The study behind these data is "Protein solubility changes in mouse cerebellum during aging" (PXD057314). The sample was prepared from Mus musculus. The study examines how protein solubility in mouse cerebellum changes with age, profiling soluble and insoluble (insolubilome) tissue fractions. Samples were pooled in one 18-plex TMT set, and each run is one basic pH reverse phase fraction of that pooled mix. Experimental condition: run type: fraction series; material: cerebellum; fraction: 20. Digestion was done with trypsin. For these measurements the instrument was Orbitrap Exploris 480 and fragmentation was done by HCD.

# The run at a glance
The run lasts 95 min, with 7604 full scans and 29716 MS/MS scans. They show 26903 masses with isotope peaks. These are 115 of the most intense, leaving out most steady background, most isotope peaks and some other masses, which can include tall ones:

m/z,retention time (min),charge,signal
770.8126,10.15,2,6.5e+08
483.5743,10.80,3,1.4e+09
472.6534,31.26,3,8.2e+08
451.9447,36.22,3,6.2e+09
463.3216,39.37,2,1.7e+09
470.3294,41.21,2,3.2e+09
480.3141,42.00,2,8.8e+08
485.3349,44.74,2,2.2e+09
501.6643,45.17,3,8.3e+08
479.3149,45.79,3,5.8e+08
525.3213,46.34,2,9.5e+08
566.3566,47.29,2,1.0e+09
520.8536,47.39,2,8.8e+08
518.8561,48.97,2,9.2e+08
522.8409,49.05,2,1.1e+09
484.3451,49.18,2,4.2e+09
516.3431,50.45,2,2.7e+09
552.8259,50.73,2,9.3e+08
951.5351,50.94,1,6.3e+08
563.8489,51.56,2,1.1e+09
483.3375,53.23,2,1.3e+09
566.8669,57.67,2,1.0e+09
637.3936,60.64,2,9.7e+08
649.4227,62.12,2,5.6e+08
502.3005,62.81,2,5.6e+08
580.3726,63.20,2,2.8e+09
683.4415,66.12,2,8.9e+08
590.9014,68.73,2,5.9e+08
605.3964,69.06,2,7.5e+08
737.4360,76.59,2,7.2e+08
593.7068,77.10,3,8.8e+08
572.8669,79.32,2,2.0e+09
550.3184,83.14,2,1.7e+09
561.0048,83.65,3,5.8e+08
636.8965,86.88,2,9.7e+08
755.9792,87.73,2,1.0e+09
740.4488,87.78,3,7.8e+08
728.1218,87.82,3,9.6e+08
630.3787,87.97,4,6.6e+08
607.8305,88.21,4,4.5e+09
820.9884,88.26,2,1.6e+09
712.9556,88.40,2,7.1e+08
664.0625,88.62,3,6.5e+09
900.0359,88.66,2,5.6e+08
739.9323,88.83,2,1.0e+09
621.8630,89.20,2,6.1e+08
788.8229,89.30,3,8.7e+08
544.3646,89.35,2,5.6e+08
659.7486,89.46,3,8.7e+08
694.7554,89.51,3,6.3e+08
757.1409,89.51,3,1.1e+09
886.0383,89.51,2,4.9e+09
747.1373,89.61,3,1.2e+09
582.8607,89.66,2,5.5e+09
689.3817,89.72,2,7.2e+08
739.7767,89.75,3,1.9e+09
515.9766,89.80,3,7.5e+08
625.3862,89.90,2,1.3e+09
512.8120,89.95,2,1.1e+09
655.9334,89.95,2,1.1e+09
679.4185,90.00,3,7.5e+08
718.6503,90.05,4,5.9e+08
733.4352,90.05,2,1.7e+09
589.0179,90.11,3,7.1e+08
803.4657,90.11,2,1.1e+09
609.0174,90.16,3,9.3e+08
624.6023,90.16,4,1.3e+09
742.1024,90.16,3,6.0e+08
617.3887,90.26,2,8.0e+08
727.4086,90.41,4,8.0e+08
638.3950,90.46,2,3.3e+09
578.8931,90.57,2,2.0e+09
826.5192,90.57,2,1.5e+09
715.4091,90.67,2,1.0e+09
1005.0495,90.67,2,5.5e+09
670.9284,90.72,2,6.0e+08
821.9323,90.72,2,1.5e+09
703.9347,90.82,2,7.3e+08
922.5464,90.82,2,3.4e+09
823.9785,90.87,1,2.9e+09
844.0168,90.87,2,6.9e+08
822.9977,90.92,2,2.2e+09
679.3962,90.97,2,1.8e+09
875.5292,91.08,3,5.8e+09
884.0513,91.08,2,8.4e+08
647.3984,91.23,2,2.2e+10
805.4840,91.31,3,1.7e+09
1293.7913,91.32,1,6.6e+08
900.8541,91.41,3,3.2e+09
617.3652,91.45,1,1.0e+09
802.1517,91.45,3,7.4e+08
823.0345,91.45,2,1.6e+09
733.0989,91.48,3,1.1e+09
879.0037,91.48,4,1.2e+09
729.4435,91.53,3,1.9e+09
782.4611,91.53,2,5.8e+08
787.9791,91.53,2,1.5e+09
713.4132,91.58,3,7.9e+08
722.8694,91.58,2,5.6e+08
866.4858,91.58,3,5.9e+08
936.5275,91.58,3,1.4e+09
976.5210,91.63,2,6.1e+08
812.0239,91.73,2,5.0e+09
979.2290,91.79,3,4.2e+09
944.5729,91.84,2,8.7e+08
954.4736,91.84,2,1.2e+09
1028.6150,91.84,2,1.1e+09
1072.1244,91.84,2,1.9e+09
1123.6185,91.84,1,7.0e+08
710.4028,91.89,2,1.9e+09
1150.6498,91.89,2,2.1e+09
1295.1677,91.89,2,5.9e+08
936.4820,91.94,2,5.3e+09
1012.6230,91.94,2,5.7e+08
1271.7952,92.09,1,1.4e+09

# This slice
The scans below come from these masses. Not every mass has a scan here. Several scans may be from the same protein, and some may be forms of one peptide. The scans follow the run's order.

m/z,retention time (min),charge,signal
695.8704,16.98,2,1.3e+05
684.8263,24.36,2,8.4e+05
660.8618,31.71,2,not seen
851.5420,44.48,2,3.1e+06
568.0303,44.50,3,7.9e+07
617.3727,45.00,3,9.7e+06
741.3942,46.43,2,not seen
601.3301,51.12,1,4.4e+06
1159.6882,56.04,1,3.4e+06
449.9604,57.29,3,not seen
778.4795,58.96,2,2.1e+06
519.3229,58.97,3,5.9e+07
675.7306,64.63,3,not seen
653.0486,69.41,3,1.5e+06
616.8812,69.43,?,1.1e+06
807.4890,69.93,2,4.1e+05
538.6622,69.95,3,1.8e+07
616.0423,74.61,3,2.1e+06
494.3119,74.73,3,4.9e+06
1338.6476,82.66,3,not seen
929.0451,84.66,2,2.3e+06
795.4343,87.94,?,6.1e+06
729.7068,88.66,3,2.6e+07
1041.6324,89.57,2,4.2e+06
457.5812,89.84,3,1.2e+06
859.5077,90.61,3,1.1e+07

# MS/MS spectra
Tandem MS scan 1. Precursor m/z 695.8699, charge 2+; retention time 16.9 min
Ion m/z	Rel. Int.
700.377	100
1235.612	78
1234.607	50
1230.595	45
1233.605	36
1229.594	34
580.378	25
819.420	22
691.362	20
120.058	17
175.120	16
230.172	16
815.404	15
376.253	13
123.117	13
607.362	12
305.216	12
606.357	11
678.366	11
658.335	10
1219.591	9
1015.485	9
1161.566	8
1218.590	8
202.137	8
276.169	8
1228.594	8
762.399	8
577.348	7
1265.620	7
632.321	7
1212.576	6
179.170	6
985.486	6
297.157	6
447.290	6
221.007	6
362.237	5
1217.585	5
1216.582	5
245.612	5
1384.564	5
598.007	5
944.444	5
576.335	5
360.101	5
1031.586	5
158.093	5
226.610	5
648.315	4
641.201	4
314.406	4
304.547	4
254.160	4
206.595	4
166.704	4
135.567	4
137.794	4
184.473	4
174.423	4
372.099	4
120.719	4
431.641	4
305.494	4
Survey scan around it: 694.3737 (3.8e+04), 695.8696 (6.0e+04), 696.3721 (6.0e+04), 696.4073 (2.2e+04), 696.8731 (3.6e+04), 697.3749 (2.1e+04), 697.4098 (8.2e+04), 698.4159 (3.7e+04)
Best hit: (tmtpro)-AAEDAGPAQTR
Confidence: 99%
Fragment ions:
175.120	y1 +R
276.169	y2 +T
700.377	y7
815.404	y8 +D
944.444	y9 +E
1015.485	y10 +A
376.253	b1 +(tmtpro)-A
447.290	b2 +A
576.335	b3 +E
691.362	b4 +D
762.399	b5 +A
819.420	b6 +G
158.093	y1-NH3
297.157	internal PAQ
305.216	intact tag

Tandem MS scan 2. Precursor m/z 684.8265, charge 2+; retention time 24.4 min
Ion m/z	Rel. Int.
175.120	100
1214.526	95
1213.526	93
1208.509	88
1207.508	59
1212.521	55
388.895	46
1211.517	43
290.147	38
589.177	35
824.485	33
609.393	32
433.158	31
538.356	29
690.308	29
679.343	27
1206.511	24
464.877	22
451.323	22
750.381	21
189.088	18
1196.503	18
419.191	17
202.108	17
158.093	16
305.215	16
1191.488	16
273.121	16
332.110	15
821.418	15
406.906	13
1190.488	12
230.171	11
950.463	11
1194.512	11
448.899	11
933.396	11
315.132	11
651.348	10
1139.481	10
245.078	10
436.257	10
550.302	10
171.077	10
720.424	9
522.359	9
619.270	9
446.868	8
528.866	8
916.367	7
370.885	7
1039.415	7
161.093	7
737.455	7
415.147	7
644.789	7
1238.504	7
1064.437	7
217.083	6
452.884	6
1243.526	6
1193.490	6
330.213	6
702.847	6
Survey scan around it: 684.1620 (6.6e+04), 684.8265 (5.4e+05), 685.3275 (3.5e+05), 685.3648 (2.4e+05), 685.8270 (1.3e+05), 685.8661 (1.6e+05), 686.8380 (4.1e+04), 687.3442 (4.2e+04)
Best hit: (tmtpro)-MNEAAEEDR
Confidence: 99%
Fragment ions:
175.120	y1 +R
290.147	y2 +D
419.191	y3 +E
619.270	y5 +AE
690.308	y6 +A
933.396	y8 +NE
436.257	b1 +(tmtpro)-M
550.302	b2 +N
679.343	b3 +E
750.381	b4 +A
821.418	b5 +A
950.463	b6 +E
158.093	y1-NH3
273.121	y2-NH3
916.367	y8-NH3
651.348	a3
315.132	internal NEA
305.215	intact tag

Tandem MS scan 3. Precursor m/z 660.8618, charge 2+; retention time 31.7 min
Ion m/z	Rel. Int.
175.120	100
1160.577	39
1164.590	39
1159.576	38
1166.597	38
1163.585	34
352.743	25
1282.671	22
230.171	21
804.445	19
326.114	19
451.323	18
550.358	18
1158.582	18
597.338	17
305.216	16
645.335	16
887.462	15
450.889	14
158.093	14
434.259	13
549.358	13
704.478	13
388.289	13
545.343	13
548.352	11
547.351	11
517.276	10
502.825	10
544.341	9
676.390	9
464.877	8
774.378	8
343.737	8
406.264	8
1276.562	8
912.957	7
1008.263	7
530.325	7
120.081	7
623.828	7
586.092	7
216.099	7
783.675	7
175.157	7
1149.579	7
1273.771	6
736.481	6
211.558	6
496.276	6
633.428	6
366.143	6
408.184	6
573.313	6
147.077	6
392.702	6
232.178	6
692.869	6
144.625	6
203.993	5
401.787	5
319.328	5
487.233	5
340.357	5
Best hit: (tmtpro)-EIEQVNER
Confidence: 98%
Fragment ions:
175.120	y1 +R
517.276	y4 +VNE
645.335	y5 +Q
774.378	y6 +E
887.462	y7 +I
434.259	b1 +(tmtpro)-E
676.390	b3 +IE
804.445	b4 +Q
158.093	y1-NH3
406.264	a1
305.216	intact tag

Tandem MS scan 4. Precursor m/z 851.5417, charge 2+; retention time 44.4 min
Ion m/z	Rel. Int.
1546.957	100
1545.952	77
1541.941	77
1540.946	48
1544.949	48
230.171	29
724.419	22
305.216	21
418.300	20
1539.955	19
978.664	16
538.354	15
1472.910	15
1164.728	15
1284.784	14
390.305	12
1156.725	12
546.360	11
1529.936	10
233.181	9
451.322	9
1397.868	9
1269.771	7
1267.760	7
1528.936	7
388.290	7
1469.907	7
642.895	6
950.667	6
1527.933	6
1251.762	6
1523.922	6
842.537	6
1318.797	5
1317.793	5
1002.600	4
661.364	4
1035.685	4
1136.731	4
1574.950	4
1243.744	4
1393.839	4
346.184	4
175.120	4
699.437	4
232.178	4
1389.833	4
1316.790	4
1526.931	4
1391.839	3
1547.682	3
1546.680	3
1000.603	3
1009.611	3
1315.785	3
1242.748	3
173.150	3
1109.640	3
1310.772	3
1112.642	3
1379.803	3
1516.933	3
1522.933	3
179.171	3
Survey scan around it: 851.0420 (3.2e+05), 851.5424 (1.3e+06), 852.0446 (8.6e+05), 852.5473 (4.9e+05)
Best hit: (tmtpro)-IQK(tmtpro)GESK(tmtpro)
Confidence: 99%
Fragment ions:
451.322	y1 +K(tmtpro)
538.354	y2 +S
724.419	y4 +GE
1156.725	y5 +K(tmtpro)
1284.784	y6 +Q
642.895	y6++
418.300	b1 +(tmtpro)-I
546.360	b2 +Q
978.664	b3 +K(tmtpro)
1035.685	b4 +G
1164.728	b5 +E
1251.762	b6 +S
1267.760	y6-NH3
390.305	a1
950.667	a3
1136.731	a5
842.537	p-H2O++
305.216	intact tag

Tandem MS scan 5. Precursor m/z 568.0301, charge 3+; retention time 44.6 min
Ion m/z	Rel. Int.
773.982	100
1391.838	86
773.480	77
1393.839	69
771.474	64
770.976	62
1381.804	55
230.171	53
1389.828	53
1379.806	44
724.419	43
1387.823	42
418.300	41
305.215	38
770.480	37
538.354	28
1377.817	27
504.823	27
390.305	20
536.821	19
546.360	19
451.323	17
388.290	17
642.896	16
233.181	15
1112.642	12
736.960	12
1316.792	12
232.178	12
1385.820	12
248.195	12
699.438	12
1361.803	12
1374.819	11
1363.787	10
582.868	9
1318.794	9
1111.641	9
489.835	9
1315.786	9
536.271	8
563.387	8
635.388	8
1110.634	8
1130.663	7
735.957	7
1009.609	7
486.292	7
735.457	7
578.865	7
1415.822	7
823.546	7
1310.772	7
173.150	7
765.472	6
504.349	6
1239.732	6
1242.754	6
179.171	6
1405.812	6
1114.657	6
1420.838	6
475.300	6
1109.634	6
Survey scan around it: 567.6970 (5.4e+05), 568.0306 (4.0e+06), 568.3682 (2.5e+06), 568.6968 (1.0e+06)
Same neutral mass as scan 4, at another charge and at about the same time. Shared peaks include that scan's b1, b2, y1, y2, y4 and y6++.
Best hit: (tmtpro)-IQK(tmtpro)GESK(tmtpro)
Confidence: 90%
Fragment ions:
451.323	y1 +K(tmtpro)
538.354	y2 +S
724.419	y4 +GE
578.865	y5++ +K(tmtpro)
642.896	y6++ +Q
418.300	b1 +(tmtpro)-I
546.360	b2 +Q
489.835	b3++ +K(tmtpro)
582.868	b5++ +GE
390.305	a1
305.215	intact tag

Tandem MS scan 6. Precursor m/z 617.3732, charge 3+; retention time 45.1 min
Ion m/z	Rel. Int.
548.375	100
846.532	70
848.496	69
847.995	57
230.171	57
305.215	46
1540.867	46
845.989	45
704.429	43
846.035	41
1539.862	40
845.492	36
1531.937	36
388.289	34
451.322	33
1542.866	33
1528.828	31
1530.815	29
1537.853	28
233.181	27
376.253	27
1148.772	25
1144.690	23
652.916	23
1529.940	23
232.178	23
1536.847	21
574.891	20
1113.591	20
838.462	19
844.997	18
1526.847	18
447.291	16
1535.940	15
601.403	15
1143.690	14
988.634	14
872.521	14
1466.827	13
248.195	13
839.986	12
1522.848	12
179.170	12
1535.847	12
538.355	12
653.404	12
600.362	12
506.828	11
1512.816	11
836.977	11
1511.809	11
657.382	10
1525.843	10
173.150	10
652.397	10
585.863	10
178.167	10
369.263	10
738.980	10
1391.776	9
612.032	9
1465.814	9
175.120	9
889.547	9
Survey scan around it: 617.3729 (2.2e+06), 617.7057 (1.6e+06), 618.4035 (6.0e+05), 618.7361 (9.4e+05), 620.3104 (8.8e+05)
Best hit: (tmtpro)-K(tmtpro)FQGENSK(tmtpro)
Confidence: 90%
Fragment ions:
451.322	y1 +K(tmtpro)
538.355	y2 +S
652.397	y3 +N
838.462	y5 +GE
1113.591	y7 +FQ
369.263	b1++ +(tmtpro)-K(tmtpro)
506.828	b3++ +FQ
305.215	intact tag

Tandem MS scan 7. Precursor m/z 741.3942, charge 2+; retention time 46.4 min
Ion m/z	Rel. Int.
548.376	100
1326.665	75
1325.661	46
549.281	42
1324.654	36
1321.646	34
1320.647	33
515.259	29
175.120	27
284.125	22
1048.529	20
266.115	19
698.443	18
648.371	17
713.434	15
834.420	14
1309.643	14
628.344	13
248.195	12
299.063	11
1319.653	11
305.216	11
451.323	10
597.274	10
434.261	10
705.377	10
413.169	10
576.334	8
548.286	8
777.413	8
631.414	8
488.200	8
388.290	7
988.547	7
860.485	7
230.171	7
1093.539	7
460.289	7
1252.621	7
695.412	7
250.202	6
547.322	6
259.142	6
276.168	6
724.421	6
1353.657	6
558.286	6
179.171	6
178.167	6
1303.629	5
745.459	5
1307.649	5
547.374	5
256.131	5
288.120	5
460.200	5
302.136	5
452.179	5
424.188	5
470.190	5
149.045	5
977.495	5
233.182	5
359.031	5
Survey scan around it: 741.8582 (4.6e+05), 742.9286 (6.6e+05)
Best hit: (tmtpro)-EAAEETSALTR
Confidence: 99%
Fragment ions:
175.120	y1 +R
276.168	y2 +T
460.289	y4 +AL
547.322	y5 +S
648.371	y6 +T
777.413	y7 +E
977.495	y9 +AE
1048.529	y10 +A
434.261	b1 +(tmtpro)-E
576.334	b3 +AA
705.377	b4 +E
834.420	b5 +E
1093.539	b8 +TSA
259.142	y2-NH3
305.216	intact tag

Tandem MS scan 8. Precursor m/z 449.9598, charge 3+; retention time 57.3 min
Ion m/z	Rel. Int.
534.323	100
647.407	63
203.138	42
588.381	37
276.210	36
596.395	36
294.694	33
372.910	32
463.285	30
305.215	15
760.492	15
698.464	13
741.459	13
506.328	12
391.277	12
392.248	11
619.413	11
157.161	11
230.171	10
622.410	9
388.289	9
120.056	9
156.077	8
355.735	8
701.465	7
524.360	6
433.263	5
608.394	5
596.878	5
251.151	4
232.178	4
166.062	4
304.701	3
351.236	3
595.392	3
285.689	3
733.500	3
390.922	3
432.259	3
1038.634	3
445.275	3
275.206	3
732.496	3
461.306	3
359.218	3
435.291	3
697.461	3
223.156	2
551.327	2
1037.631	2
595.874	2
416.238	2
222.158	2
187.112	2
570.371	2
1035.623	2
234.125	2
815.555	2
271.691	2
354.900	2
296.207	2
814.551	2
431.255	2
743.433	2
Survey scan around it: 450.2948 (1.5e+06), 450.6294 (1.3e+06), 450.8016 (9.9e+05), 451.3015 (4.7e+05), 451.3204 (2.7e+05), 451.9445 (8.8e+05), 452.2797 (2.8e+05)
Best hit: (tmtpro)-SAALLHK(tmtpro)
Confidence: 95%
Fragment ions:
588.381	y2 +HK(tmtpro)
294.694	y2++
701.465	y3 +L
351.236	y3++
814.551	y4 +L
392.248	b1 +(tmtpro)-S
463.285	b2 +A
534.323	b3 +A
647.407	b4 +L
760.492	b5 +L
570.371	y2-H2O
445.275	b2-H2O
435.291	a2
506.328	a3
619.413	a4
732.496	a5
223.156	internal LH-CO
251.151	internal LH
305.215	intact tag
815.555	y4 isotope

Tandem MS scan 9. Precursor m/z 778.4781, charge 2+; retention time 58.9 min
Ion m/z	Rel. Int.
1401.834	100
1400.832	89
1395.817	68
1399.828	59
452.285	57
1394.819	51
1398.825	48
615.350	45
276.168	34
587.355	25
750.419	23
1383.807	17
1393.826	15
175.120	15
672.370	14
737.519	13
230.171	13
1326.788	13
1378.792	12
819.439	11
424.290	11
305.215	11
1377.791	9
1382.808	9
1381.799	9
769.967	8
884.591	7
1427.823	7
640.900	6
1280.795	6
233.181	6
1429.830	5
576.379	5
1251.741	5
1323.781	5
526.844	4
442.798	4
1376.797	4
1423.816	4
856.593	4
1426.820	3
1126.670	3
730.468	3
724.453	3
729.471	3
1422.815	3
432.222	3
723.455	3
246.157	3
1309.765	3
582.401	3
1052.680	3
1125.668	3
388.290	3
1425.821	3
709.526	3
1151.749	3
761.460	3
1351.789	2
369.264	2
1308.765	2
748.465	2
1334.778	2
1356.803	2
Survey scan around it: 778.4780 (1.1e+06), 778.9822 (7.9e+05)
Best hit: (tmtpro)-K(tmtpro)FPAVETR
Confidence: 99%
Fragment ions:
175.120	y1 +R
276.168	y2 +T
672.370	y6
819.439	y7 +F
737.519	b1 +(tmtpro)-K(tmtpro)
884.591	b2 +F
1052.680	b4 +PA
526.844	b4++
1151.749	b5 +V
576.379	b5++
1280.795	b6 +E
640.900	b6++
709.526	a1
856.593	a2
769.967	p-NH3++
305.215	intact tag

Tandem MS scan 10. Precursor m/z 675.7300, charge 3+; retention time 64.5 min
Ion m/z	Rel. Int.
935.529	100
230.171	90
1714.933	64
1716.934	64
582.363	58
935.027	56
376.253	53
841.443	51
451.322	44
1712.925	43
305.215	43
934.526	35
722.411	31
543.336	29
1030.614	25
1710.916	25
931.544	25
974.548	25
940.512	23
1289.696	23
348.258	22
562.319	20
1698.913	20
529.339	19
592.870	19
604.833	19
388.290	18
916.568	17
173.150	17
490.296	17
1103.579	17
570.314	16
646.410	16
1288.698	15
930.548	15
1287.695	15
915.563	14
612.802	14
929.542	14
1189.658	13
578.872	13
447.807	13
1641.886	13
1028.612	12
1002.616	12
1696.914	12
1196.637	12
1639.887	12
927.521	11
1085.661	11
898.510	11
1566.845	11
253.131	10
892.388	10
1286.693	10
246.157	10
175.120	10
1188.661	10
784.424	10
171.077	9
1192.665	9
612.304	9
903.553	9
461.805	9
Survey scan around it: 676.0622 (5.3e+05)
Best hit: (tmtpro)-ANK(tmtpro)YVGSDMK(tmtpro)
Confidence: 99%
Fragment ions:
451.322	y1 +K(tmtpro)
582.363	y2 +M
784.424	y4 +SD
841.443	y5 +G
940.512	y6 +V
1103.579	y7 +Y
376.253	b1 +(tmtpro)-A
490.296	b2 +N
461.805	b3++ +K(tmtpro)
1085.661	b4 +Y
543.336	b4++
592.870	b5++ +V
722.411	b8++ +GSD
348.258	a1
305.215	intact tag

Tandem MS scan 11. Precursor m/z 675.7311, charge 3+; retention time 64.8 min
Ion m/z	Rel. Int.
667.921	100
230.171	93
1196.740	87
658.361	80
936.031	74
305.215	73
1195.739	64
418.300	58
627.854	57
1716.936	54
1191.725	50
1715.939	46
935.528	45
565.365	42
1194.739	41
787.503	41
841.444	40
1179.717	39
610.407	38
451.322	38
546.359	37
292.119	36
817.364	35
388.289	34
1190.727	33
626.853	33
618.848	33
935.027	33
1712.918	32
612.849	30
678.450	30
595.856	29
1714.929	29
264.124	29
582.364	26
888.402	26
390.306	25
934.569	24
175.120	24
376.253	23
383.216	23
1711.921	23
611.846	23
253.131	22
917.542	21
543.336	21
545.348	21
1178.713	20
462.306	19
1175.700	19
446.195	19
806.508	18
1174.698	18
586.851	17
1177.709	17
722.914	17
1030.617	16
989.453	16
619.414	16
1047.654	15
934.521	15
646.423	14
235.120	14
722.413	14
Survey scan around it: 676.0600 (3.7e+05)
Same precursor as scan 10 and at about the same time. The peaks in common include that scan's b1, b4++, b8++, y1, y2 and y5.
Best hit: (tmtpro)-ANK(tmtpro)YVGSDMK(tmtpro)
Confidence: 90%
Fragment ions:
451.322	y1 +K(tmtpro)
582.364	y2 +M
841.444	y5 +GSD
376.253	b1 +(tmtpro)-A
543.336	b4++ +NK(tmtpro)Y
722.413	b8++
462.306	a2
305.215	intact tag
722.914	b8++ isotope

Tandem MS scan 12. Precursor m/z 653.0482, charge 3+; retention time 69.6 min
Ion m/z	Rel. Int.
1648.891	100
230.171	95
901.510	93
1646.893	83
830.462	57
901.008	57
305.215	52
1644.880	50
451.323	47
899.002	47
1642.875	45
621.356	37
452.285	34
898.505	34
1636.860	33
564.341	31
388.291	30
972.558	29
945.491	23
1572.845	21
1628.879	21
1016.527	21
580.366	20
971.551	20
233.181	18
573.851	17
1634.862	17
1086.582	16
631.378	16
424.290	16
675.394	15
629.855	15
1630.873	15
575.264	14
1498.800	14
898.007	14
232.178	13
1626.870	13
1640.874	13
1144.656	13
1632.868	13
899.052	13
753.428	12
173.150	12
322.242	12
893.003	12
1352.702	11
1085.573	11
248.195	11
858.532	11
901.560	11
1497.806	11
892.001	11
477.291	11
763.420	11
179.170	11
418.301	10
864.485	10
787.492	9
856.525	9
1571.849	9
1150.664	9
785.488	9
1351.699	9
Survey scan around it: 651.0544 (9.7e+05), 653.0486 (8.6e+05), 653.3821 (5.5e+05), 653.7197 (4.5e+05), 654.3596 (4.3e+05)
Best hit: (tmtpro)-FGK(tmtpro)ADSYEK(tmtpro)
Confidence: 90%
Fragment ions:
451.323	y1 +K(tmtpro)
580.366	y2 +E
830.462	y4 +SY
945.491	y5 +D
1016.527	y6 +A
753.428	y8++ +GK(tmtpro)
452.285	b1 +(tmtpro)-F
564.341	b5++
424.290	a1
305.215	intact tag

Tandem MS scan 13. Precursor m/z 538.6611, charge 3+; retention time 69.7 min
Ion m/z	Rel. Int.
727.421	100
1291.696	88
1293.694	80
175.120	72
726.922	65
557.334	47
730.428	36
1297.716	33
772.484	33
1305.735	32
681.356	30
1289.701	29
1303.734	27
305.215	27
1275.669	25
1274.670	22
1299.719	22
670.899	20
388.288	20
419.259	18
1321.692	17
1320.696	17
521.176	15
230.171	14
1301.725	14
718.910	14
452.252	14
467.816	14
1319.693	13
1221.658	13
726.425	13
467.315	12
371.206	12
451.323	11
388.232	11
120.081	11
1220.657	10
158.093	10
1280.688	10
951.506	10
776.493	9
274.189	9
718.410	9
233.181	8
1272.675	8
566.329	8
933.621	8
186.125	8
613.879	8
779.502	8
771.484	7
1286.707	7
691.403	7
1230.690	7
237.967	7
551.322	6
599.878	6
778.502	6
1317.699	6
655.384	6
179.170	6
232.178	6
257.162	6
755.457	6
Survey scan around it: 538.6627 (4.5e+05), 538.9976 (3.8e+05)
Best hit: (tmtpro)-NFDK(tmtpro)LNVR
Confidence: 99%
Fragment ions:
175.120	y1 +R
274.189	y2 +V
388.232	y3 +N
933.621	y5 +K(tmtpro)L
467.315	y5++
419.259	b1 +(tmtpro)-N
566.329	b2 +F
681.356	b3 +D
557.334	b4++ +K(tmtpro)
613.879	b5++ +L
670.899	b6++ +N
158.093	y1-NH3
257.162	y2-NH3
371.206	y3-NH3
120.081	imm F
305.215	intact tag
467.816	y5++ isotope

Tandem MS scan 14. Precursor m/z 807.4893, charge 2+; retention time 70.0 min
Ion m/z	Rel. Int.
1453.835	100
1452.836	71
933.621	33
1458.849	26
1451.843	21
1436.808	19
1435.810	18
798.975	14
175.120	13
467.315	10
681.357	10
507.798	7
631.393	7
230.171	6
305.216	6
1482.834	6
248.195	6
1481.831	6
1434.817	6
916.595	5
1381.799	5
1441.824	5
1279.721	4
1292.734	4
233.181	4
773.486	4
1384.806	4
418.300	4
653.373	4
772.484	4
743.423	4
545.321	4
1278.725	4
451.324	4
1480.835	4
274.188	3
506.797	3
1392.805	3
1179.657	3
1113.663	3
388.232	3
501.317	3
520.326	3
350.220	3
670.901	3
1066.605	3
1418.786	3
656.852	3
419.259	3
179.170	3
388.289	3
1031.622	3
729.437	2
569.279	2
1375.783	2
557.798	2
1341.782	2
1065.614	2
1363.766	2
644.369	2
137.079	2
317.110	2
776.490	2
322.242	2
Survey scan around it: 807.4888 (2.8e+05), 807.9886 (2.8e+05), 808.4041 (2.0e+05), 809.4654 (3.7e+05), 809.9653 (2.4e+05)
Same neutral mass as scan 13, at another charge and at about the same time. The peaks in common include that scan's b1, b3, b6++, y1, y2, y3, y5 and y5++.
Best hit: (tmtpro)-NFDK(tmtpro)LNVR
Confidence: 98%
Fragment ions:
175.120	y1 +R
274.188	y2 +V
388.232	y3 +N
501.317	y4 +L
933.621	y5 +K(tmtpro)
467.315	y5++
419.259	b1 +(tmtpro)-N
681.357	b3 +FD
1113.663	b4 +K(tmtpro)
670.901	b6++ +LN
916.595	y5-NH3
1031.622	y6-NH3
798.975	p-NH3++
305.216	intact tag

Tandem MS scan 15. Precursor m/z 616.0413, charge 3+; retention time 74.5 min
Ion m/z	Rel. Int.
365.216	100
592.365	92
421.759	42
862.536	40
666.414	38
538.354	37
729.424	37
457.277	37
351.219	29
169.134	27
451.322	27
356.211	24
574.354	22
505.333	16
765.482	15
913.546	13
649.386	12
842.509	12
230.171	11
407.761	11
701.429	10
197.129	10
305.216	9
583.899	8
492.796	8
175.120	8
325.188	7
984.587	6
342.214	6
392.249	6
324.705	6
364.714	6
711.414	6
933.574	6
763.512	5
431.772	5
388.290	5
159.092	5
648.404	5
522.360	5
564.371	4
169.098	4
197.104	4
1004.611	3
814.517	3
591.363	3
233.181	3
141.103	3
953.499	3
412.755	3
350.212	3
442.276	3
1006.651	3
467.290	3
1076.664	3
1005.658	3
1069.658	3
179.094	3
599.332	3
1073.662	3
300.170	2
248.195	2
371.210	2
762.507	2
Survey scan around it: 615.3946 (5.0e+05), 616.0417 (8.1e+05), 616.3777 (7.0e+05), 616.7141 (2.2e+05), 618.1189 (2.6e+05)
Best hit: (tmtpro)-SLSHLAAPVQSK(tmtpro)
Confidence: 99%
Fragment ions:
451.322	y1 +K(tmtpro)
538.354	y2 +S
666.414	y3 +Q
765.482	y4 +V
862.536	y5 +P
431.772	y5++
933.574	y6 +A
467.290	y6++
1004.611	y7 +A
392.249	b1 +(tmtpro)-S
505.333	b2 +L
592.365	b3 +S
729.424	b4 +H
365.216	b4++
842.509	b5 +L
421.759	b5++
913.546	b6 +A
457.277	b6++
984.587	b7 +A
492.796	b7++
648.404	y3-H2O
649.386	y3-NH3
324.705	y3-H2O++
574.354	b3-H2O
711.414	b4-H2O
356.211	b4-H2O++
412.755	b5-H2O++
564.371	a3
701.429	a4
814.517	a5
141.103	internal AP-CO
169.098	internal AP
169.134	internal PV-CO
197.129	internal PV
325.188	internal PVQ
305.216	intact tag

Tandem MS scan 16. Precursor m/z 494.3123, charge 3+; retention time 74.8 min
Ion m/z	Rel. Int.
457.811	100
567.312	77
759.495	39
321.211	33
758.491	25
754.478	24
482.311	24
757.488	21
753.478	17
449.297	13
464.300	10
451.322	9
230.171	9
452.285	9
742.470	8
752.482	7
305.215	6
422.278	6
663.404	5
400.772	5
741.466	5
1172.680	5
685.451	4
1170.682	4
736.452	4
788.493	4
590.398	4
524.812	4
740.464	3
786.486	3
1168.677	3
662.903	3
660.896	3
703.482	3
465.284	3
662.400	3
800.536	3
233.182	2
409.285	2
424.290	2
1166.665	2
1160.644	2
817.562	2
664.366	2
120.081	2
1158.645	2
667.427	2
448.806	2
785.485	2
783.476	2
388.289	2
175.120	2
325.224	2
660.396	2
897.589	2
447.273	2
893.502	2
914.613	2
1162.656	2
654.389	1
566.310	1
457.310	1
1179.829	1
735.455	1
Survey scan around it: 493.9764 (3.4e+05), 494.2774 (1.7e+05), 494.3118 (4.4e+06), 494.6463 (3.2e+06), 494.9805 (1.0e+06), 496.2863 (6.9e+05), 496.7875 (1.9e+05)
Best hit: (tmtpro)-FDPPLRK(tmtpro)
Confidence: 90%
Fragment ions:
451.322	y1 +K(tmtpro)
817.562	y4 +PLR
409.285	y4++
914.613	y5 +P
457.811	y5++
452.285	b1 +(tmtpro)-F
567.312	b2 +D
664.366	b3 +P
590.398	y2-NH3
703.482	y3-NH3
800.536	y4-NH3
400.772	y4-NH3++
897.589	y5-NH3
449.297	y5-NH3++
424.290	a1
464.300	internal PPLR
120.081	imm F
305.215	intact tag

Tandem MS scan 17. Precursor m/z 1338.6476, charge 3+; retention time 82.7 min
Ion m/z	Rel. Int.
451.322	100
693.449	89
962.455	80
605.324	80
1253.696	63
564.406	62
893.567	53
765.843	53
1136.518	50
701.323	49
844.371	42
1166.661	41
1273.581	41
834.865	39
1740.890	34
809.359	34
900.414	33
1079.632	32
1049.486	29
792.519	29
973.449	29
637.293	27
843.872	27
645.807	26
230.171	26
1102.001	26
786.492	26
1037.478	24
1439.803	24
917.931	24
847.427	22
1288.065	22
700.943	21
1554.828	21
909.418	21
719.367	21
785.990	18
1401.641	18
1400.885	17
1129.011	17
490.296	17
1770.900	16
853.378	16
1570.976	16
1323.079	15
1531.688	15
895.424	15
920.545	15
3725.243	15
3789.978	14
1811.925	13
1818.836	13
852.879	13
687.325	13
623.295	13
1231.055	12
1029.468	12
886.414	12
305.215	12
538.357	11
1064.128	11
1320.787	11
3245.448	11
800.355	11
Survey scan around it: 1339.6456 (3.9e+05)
Best hit: (tmtpro)-GQDNQDSSHQESSLQQEAGEDSVSSGETVELK(tmtpro)
Confidence: 99%
Fragment ions:
451.322	y1 +K(tmtpro)
564.406	y2 +L
693.449	y3 +E
792.519	y4 +V
893.567	y5 +T
1079.632	y7 +GE
1166.661	y8 +S
1253.696	y9 +S
1439.803	y11 +SV
1554.828	y12 +D
1740.890	y14 +GE
1811.925	y15 +A
490.296	b2 +(tmtpro)-GQ
605.324	b3 +D
719.367	b4 +N
847.427	b5 +Q
962.455	b6 +D
1049.486	b7 +S
1136.518	b8 +S
1273.581	b9 +H
637.293	b9++
1401.641	b10 +Q
701.323	b10++
765.843	b11++ +E
809.359	b12++ +S
852.879	b13++ +S
909.418	b14++ +L
973.449	b15++ +Q
1037.478	b16++ +Q
1102.001	b17++ +E
1288.065	b21++
800.355	b12-H2O++
843.872	b13-H2O++
844.371	b13-NH3++
900.414	b14-H2O++
1129.011	b18-NH3++
1323.079	b22-NH3++
305.215	intact tag
853.378	b13++ isotope

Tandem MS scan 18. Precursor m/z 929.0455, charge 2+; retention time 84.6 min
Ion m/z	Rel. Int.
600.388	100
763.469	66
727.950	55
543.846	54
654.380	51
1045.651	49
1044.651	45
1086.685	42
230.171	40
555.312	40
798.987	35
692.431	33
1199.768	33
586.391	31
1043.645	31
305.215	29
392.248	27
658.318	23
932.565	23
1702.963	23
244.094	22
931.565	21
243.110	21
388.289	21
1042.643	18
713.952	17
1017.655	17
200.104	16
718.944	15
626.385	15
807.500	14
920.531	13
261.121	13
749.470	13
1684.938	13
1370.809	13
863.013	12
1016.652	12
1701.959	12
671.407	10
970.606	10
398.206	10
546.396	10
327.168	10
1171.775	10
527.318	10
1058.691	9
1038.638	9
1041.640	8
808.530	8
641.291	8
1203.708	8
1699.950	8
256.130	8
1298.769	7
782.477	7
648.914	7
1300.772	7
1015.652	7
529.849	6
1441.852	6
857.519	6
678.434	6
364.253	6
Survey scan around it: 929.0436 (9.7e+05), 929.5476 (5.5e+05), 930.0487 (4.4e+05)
Best hit: (tmtpro)-SYVK(tmtpro)LPSAAAQN
Confidence: 99%
Fragment ions:
261.121	y2 +QN
658.318	y7
1203.708	y9 +K(tmtpro)L
392.248	b1 +(tmtpro)-S
555.312	b2 +Y
654.380	b3 +V
1086.685	b4 +K(tmtpro)
1199.768	b5 +L
648.914	b6++ +P
692.431	b7++ +S
727.950	b8++ +A
763.469	b9++ +A
798.987	b10++ +A
863.013	b11++ +Q
243.110	y2-H2O
244.094	y2-NH3
641.291	y7-NH3
718.944	b8-H2O++
364.253	a1
527.318	a2
626.385	a3
1058.691	a4
1171.775	a5
920.531	p-NH3++
200.104	internal AQ
256.130	internal PSA
327.168	internal PSAA
398.206	internal PSAAA
546.396	internal K(tmtpro)L
808.530	internal YVK(tmtpro)L
305.215	intact tag

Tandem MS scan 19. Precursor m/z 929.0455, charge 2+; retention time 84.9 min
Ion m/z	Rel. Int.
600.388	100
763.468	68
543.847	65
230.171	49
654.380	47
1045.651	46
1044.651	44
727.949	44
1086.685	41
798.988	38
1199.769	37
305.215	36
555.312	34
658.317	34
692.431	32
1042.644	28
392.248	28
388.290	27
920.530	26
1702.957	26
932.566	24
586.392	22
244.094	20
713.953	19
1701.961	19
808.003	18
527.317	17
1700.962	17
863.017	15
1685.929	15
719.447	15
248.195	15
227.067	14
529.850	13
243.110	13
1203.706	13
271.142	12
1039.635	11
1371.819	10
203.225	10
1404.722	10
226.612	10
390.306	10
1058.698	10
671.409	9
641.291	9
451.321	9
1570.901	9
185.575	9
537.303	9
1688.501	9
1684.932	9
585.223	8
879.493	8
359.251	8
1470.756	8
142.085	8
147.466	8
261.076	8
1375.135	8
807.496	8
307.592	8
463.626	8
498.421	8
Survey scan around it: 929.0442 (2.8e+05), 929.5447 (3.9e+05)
The same precursor as scan 18 and at about the same time. Shared peaks include scan 18's b5, b7++, b8++, b9++, b10++, b11++, y7 and y9.
Best hit: (tmtpro)-SYVK(tmtpro)LPSAAAQN
Confidence: 99%
Fragment ions:
658.317	y7
1203.706	y9 +K(tmtpro)L
392.248	b1 +(tmtpro)-S
555.312	b2 +Y
654.380	b3 +V
1086.685	b4 +K(tmtpro)
1199.769	b5 +L
692.431	b7++ +PS
727.949	b8++ +A
763.468	b9++ +A
798.988	b10++ +A
863.017	b11++ +Q
243.110	y2-H2O
244.094	y2-NH3
641.291	y7-NH3
537.303	b2-H2O
527.317	a2
920.530	p-NH3++
271.142	internal AAQ
305.215	intact tag

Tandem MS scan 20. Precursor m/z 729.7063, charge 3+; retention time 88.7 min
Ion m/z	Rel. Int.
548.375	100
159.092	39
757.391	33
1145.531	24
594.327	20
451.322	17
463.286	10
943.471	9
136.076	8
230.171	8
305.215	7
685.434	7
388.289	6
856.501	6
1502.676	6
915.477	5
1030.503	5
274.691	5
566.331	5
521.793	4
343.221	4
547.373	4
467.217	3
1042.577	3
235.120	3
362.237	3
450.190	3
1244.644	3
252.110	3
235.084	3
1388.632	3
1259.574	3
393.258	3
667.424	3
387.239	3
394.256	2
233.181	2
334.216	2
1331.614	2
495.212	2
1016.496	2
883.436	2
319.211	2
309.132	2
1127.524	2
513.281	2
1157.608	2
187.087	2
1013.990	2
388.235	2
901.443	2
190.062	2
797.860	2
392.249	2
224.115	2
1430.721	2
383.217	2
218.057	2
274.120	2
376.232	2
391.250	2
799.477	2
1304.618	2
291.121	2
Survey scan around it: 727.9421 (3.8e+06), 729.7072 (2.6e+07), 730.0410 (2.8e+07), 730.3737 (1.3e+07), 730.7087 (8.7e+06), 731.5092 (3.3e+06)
Best hit: (tmtpro)-GTMYWSDWGNHPK(tmtpro)
Confidence: 99%
Fragment ions:
451.322	y1 +K(tmtpro)
548.375	y2 +P
274.691	y2++
685.434	y3 +H
343.221	y3++
799.477	y4 +N
856.501	y5 +G
1042.577	y6 +W
521.793	y6++
1157.608	y7 +D
1244.644	y8 +S
1430.721	y9 +W
362.237	b1 +(tmtpro)-G
463.286	b2 +T
594.327	b3 +M
757.391	b4 +Y
943.471	b5 +W
1030.503	b6 +S
1145.531	b7 +D
1331.614	b8 +W
1388.632	b9 +G
1502.676	b10 +N
667.424	y3-H2O
513.281	y6-NH3++
1127.524	b7-H2O
566.331	a3
915.477	a5
224.115	internal NH-CO
235.120	internal HP
252.110	internal NH
274.120	internal WS
309.132	internal GNH
495.212	internal WGNH
136.076	imm Y
159.092	imm W
305.215	intact tag

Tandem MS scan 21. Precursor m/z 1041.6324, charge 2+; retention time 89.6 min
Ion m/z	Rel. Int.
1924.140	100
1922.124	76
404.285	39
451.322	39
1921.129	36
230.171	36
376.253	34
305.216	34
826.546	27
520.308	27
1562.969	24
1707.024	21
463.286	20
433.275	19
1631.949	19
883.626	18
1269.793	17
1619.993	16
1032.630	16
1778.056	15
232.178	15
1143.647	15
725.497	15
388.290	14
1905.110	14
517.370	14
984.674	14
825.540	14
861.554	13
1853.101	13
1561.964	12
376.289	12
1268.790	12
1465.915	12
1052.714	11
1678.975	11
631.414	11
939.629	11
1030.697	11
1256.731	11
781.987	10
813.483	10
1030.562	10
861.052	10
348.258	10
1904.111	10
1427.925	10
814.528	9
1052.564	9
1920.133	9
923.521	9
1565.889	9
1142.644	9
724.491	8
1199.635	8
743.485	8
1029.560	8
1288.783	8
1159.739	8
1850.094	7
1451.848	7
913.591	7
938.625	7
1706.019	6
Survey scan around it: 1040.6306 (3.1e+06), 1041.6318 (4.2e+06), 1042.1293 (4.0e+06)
Best hit: (tmtpro)-VINYEEFK(tmtpro)K(tmtpro)
Confidence: 99%
Fragment ions:
451.322	y1 +K(tmtpro)
883.626	y2 +K(tmtpro)
1030.697	y3 +F
1159.739	y4 +E
1288.783	y5 +E
1451.848	y6 +Y
1565.889	y7 +N
1678.975	y8 +I
404.285	b1 +(tmtpro)-V
517.370	b2 +I
631.414	b3 +N
923.521	b5 +YE
1052.564	b6 +E
1199.635	b7 +F
1631.949	b8 +K(tmtpro)
376.289	a1
1032.630	p-H2O++
305.216	intact tag

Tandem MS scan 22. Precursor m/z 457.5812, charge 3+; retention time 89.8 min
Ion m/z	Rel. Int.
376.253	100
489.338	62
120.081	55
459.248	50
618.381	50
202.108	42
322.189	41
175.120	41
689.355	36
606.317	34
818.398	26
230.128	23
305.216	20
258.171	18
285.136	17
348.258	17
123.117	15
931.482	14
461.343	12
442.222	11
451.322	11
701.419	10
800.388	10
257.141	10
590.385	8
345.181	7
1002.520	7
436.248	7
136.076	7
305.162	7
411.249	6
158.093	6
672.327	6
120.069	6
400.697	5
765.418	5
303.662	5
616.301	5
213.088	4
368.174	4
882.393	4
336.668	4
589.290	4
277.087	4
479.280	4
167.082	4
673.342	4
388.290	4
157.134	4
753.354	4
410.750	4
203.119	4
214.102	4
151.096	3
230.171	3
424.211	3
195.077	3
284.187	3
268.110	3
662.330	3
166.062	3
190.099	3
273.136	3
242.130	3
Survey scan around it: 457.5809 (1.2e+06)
Best hit: (tmtpro)-AIEM(ox)FHFR
Confidence: 99%
Fragment ions:
175.120	y1 +R
322.189	y2 +F
459.248	y3 +H
230.128	y3++
606.317	y4 +F
303.662	y4++
753.354	y5 +M(ox)
882.393	y6 +E
376.253	b1 +(tmtpro)-A
489.338	b2 +I
618.381	b3 +E
765.418	b4 +M(ox)
158.093	y1-NH3
305.162	y2-NH3
442.222	y3-NH3
589.290	y4-NH3
689.355	y5-CH4SO
818.398	y6-CH4SO
931.482	y7-CH4SO
701.419	b4-CH4SO
348.258	a1
461.343	a2
590.385	a3
436.248	p-CH4SO+++
257.141	internal FH-CO
277.087	internal EM(ox)
285.136	internal FH
120.081	imm F
305.216	intact tag

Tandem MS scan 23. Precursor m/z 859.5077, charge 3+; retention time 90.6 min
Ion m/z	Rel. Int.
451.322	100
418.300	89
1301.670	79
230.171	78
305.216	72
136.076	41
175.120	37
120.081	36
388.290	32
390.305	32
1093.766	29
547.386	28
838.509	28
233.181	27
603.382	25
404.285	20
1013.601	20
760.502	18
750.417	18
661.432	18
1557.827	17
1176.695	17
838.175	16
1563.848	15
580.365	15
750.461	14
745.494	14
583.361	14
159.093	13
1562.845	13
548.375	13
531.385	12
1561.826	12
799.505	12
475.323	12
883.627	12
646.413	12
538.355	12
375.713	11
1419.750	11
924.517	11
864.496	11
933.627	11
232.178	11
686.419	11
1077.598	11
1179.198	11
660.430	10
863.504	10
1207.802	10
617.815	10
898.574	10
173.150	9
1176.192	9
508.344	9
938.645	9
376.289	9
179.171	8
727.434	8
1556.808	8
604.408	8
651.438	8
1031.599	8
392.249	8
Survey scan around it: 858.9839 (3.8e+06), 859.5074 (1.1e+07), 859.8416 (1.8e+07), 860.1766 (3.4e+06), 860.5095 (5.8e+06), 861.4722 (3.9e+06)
Best hit: (tmtpro)-LGQM(ox)IVDYENPLK(tmtpro)K(tmtpro)
Confidence: 99%
Fragment ions:
451.322	y1 +K(tmtpro)
883.627	y2 +K(tmtpro)
1093.766	y4 +PL
547.386	y4++
1207.802	y5 +N
604.408	y5++
750.461	y7++ +YE
418.300	b1 +(tmtpro)-L
475.323	b2 +G
603.382	b3 +Q
750.417	b4 +M(ox)
863.504	b5 +I
1077.598	b7 +VD
686.419	b4-CH4SO
799.505	b5-CH4SO
898.574	b6-CH4SO
1013.601	b7-CH4SO
1419.750	b10-CH4SO
390.305	a1
838.175	p-CH4SO+++
136.076	imm Y
305.216	intact tag
838.509	p-CH4SO+++ isotope

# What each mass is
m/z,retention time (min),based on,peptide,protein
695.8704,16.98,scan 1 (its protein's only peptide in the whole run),(tmtpro)-AAEDAGPAQTR,Hnrnpll (rests on one peptide)
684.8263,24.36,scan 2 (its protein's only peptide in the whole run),(tmtpro)-MNEAAEEDR,Iws1 (rests on one peptide)
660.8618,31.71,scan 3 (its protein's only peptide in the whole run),(tmtpro)-EIEQVNER,Tfpt (rests on one peptide)
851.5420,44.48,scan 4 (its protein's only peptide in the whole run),(tmtpro)-IQK(tmtpro)GESK(tmtpro),Khdrbs1 (rests on one peptide)
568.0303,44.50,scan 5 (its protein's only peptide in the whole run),(tmtpro)-IQK(tmtpro)GESK(tmtpro),Khdrbs1 (rests on one peptide)
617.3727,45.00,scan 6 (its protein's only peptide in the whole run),(tmtpro)-K(tmtpro)FQGENSK(tmtpro),Ccdc124 (rests on one peptide)
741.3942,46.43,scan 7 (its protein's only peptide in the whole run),(tmtpro)-EAAEETSALTR,Fbxo4 (rests on one peptide)
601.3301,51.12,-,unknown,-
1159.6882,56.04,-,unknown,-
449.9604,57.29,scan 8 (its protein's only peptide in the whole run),(tmtpro)-SAALLHK(tmtpro),Zzef1 (rests on one peptide)
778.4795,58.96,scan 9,(tmtpro)-K(tmtpro)FPAVETR,Nckap1
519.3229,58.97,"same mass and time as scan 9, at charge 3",(tmtpro)-K(tmtpro)FPAVETR,Nckap1
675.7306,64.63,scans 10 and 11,(tmtpro)-ANK(tmtpro)YVGSDMK(tmtpro),Lrp1
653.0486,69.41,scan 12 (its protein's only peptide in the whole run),(tmtpro)-FGK(tmtpro)ADSYEK(tmtpro),Cdk14 (rests on one peptide)
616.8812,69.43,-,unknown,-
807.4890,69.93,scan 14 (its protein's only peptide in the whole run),(tmtpro)-NFDK(tmtpro)LNVR,Dkc1 (rests on one peptide)
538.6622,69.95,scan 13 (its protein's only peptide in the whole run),(tmtpro)-NFDK(tmtpro)LNVR,Dkc1 (rests on one peptide)
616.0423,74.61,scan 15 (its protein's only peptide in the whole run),(tmtpro)-SLSHLAAPVQSK(tmtpro),Golga2 (rests on one peptide)
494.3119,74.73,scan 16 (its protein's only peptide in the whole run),(tmtpro)-FDPPLRK(tmtpro),Map4k3 (rests on one peptide)
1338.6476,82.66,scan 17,(tmtpro)-GQDNQDSSHQESSLQQEAGEDSVSSGETVELK(tmtpro),Oxr1
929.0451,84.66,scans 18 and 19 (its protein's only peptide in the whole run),(tmtpro)-SYVK(tmtpro)LPSAAAQN,Mrpl2 (rests on one peptide)
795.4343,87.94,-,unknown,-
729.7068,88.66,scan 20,(tmtpro)-GTMYWSDWGNHPK(tmtpro),Lrp1
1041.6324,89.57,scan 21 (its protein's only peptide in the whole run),(tmtpro)-VINYEEFK(tmtpro)K(tmtpro),Tppp3 (rests on one peptide)
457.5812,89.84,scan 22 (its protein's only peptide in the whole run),(tmtpro)-AIEM(ox)FHFR,Acot11 (rests on one peptide)
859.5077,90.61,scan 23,(tmtpro)-LGQM(ox)IVDYENPLK(tmtpro)K(tmtpro),Nckap1

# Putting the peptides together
- Scans 9 and 23: 2 peptides of Nck-associated protein 1 (Nckap1, P28660). These scans cover residues 63-70 and 178-191 of its 1128 residues.
- Scans 10, 11 and 20: 2 peptides of Prolow-density lipoprotein receptor-related protein 1 (Lrp1, Q91ZX7). These scans cover residues 2446-2455 and 4014-4026 of its 4545 residues.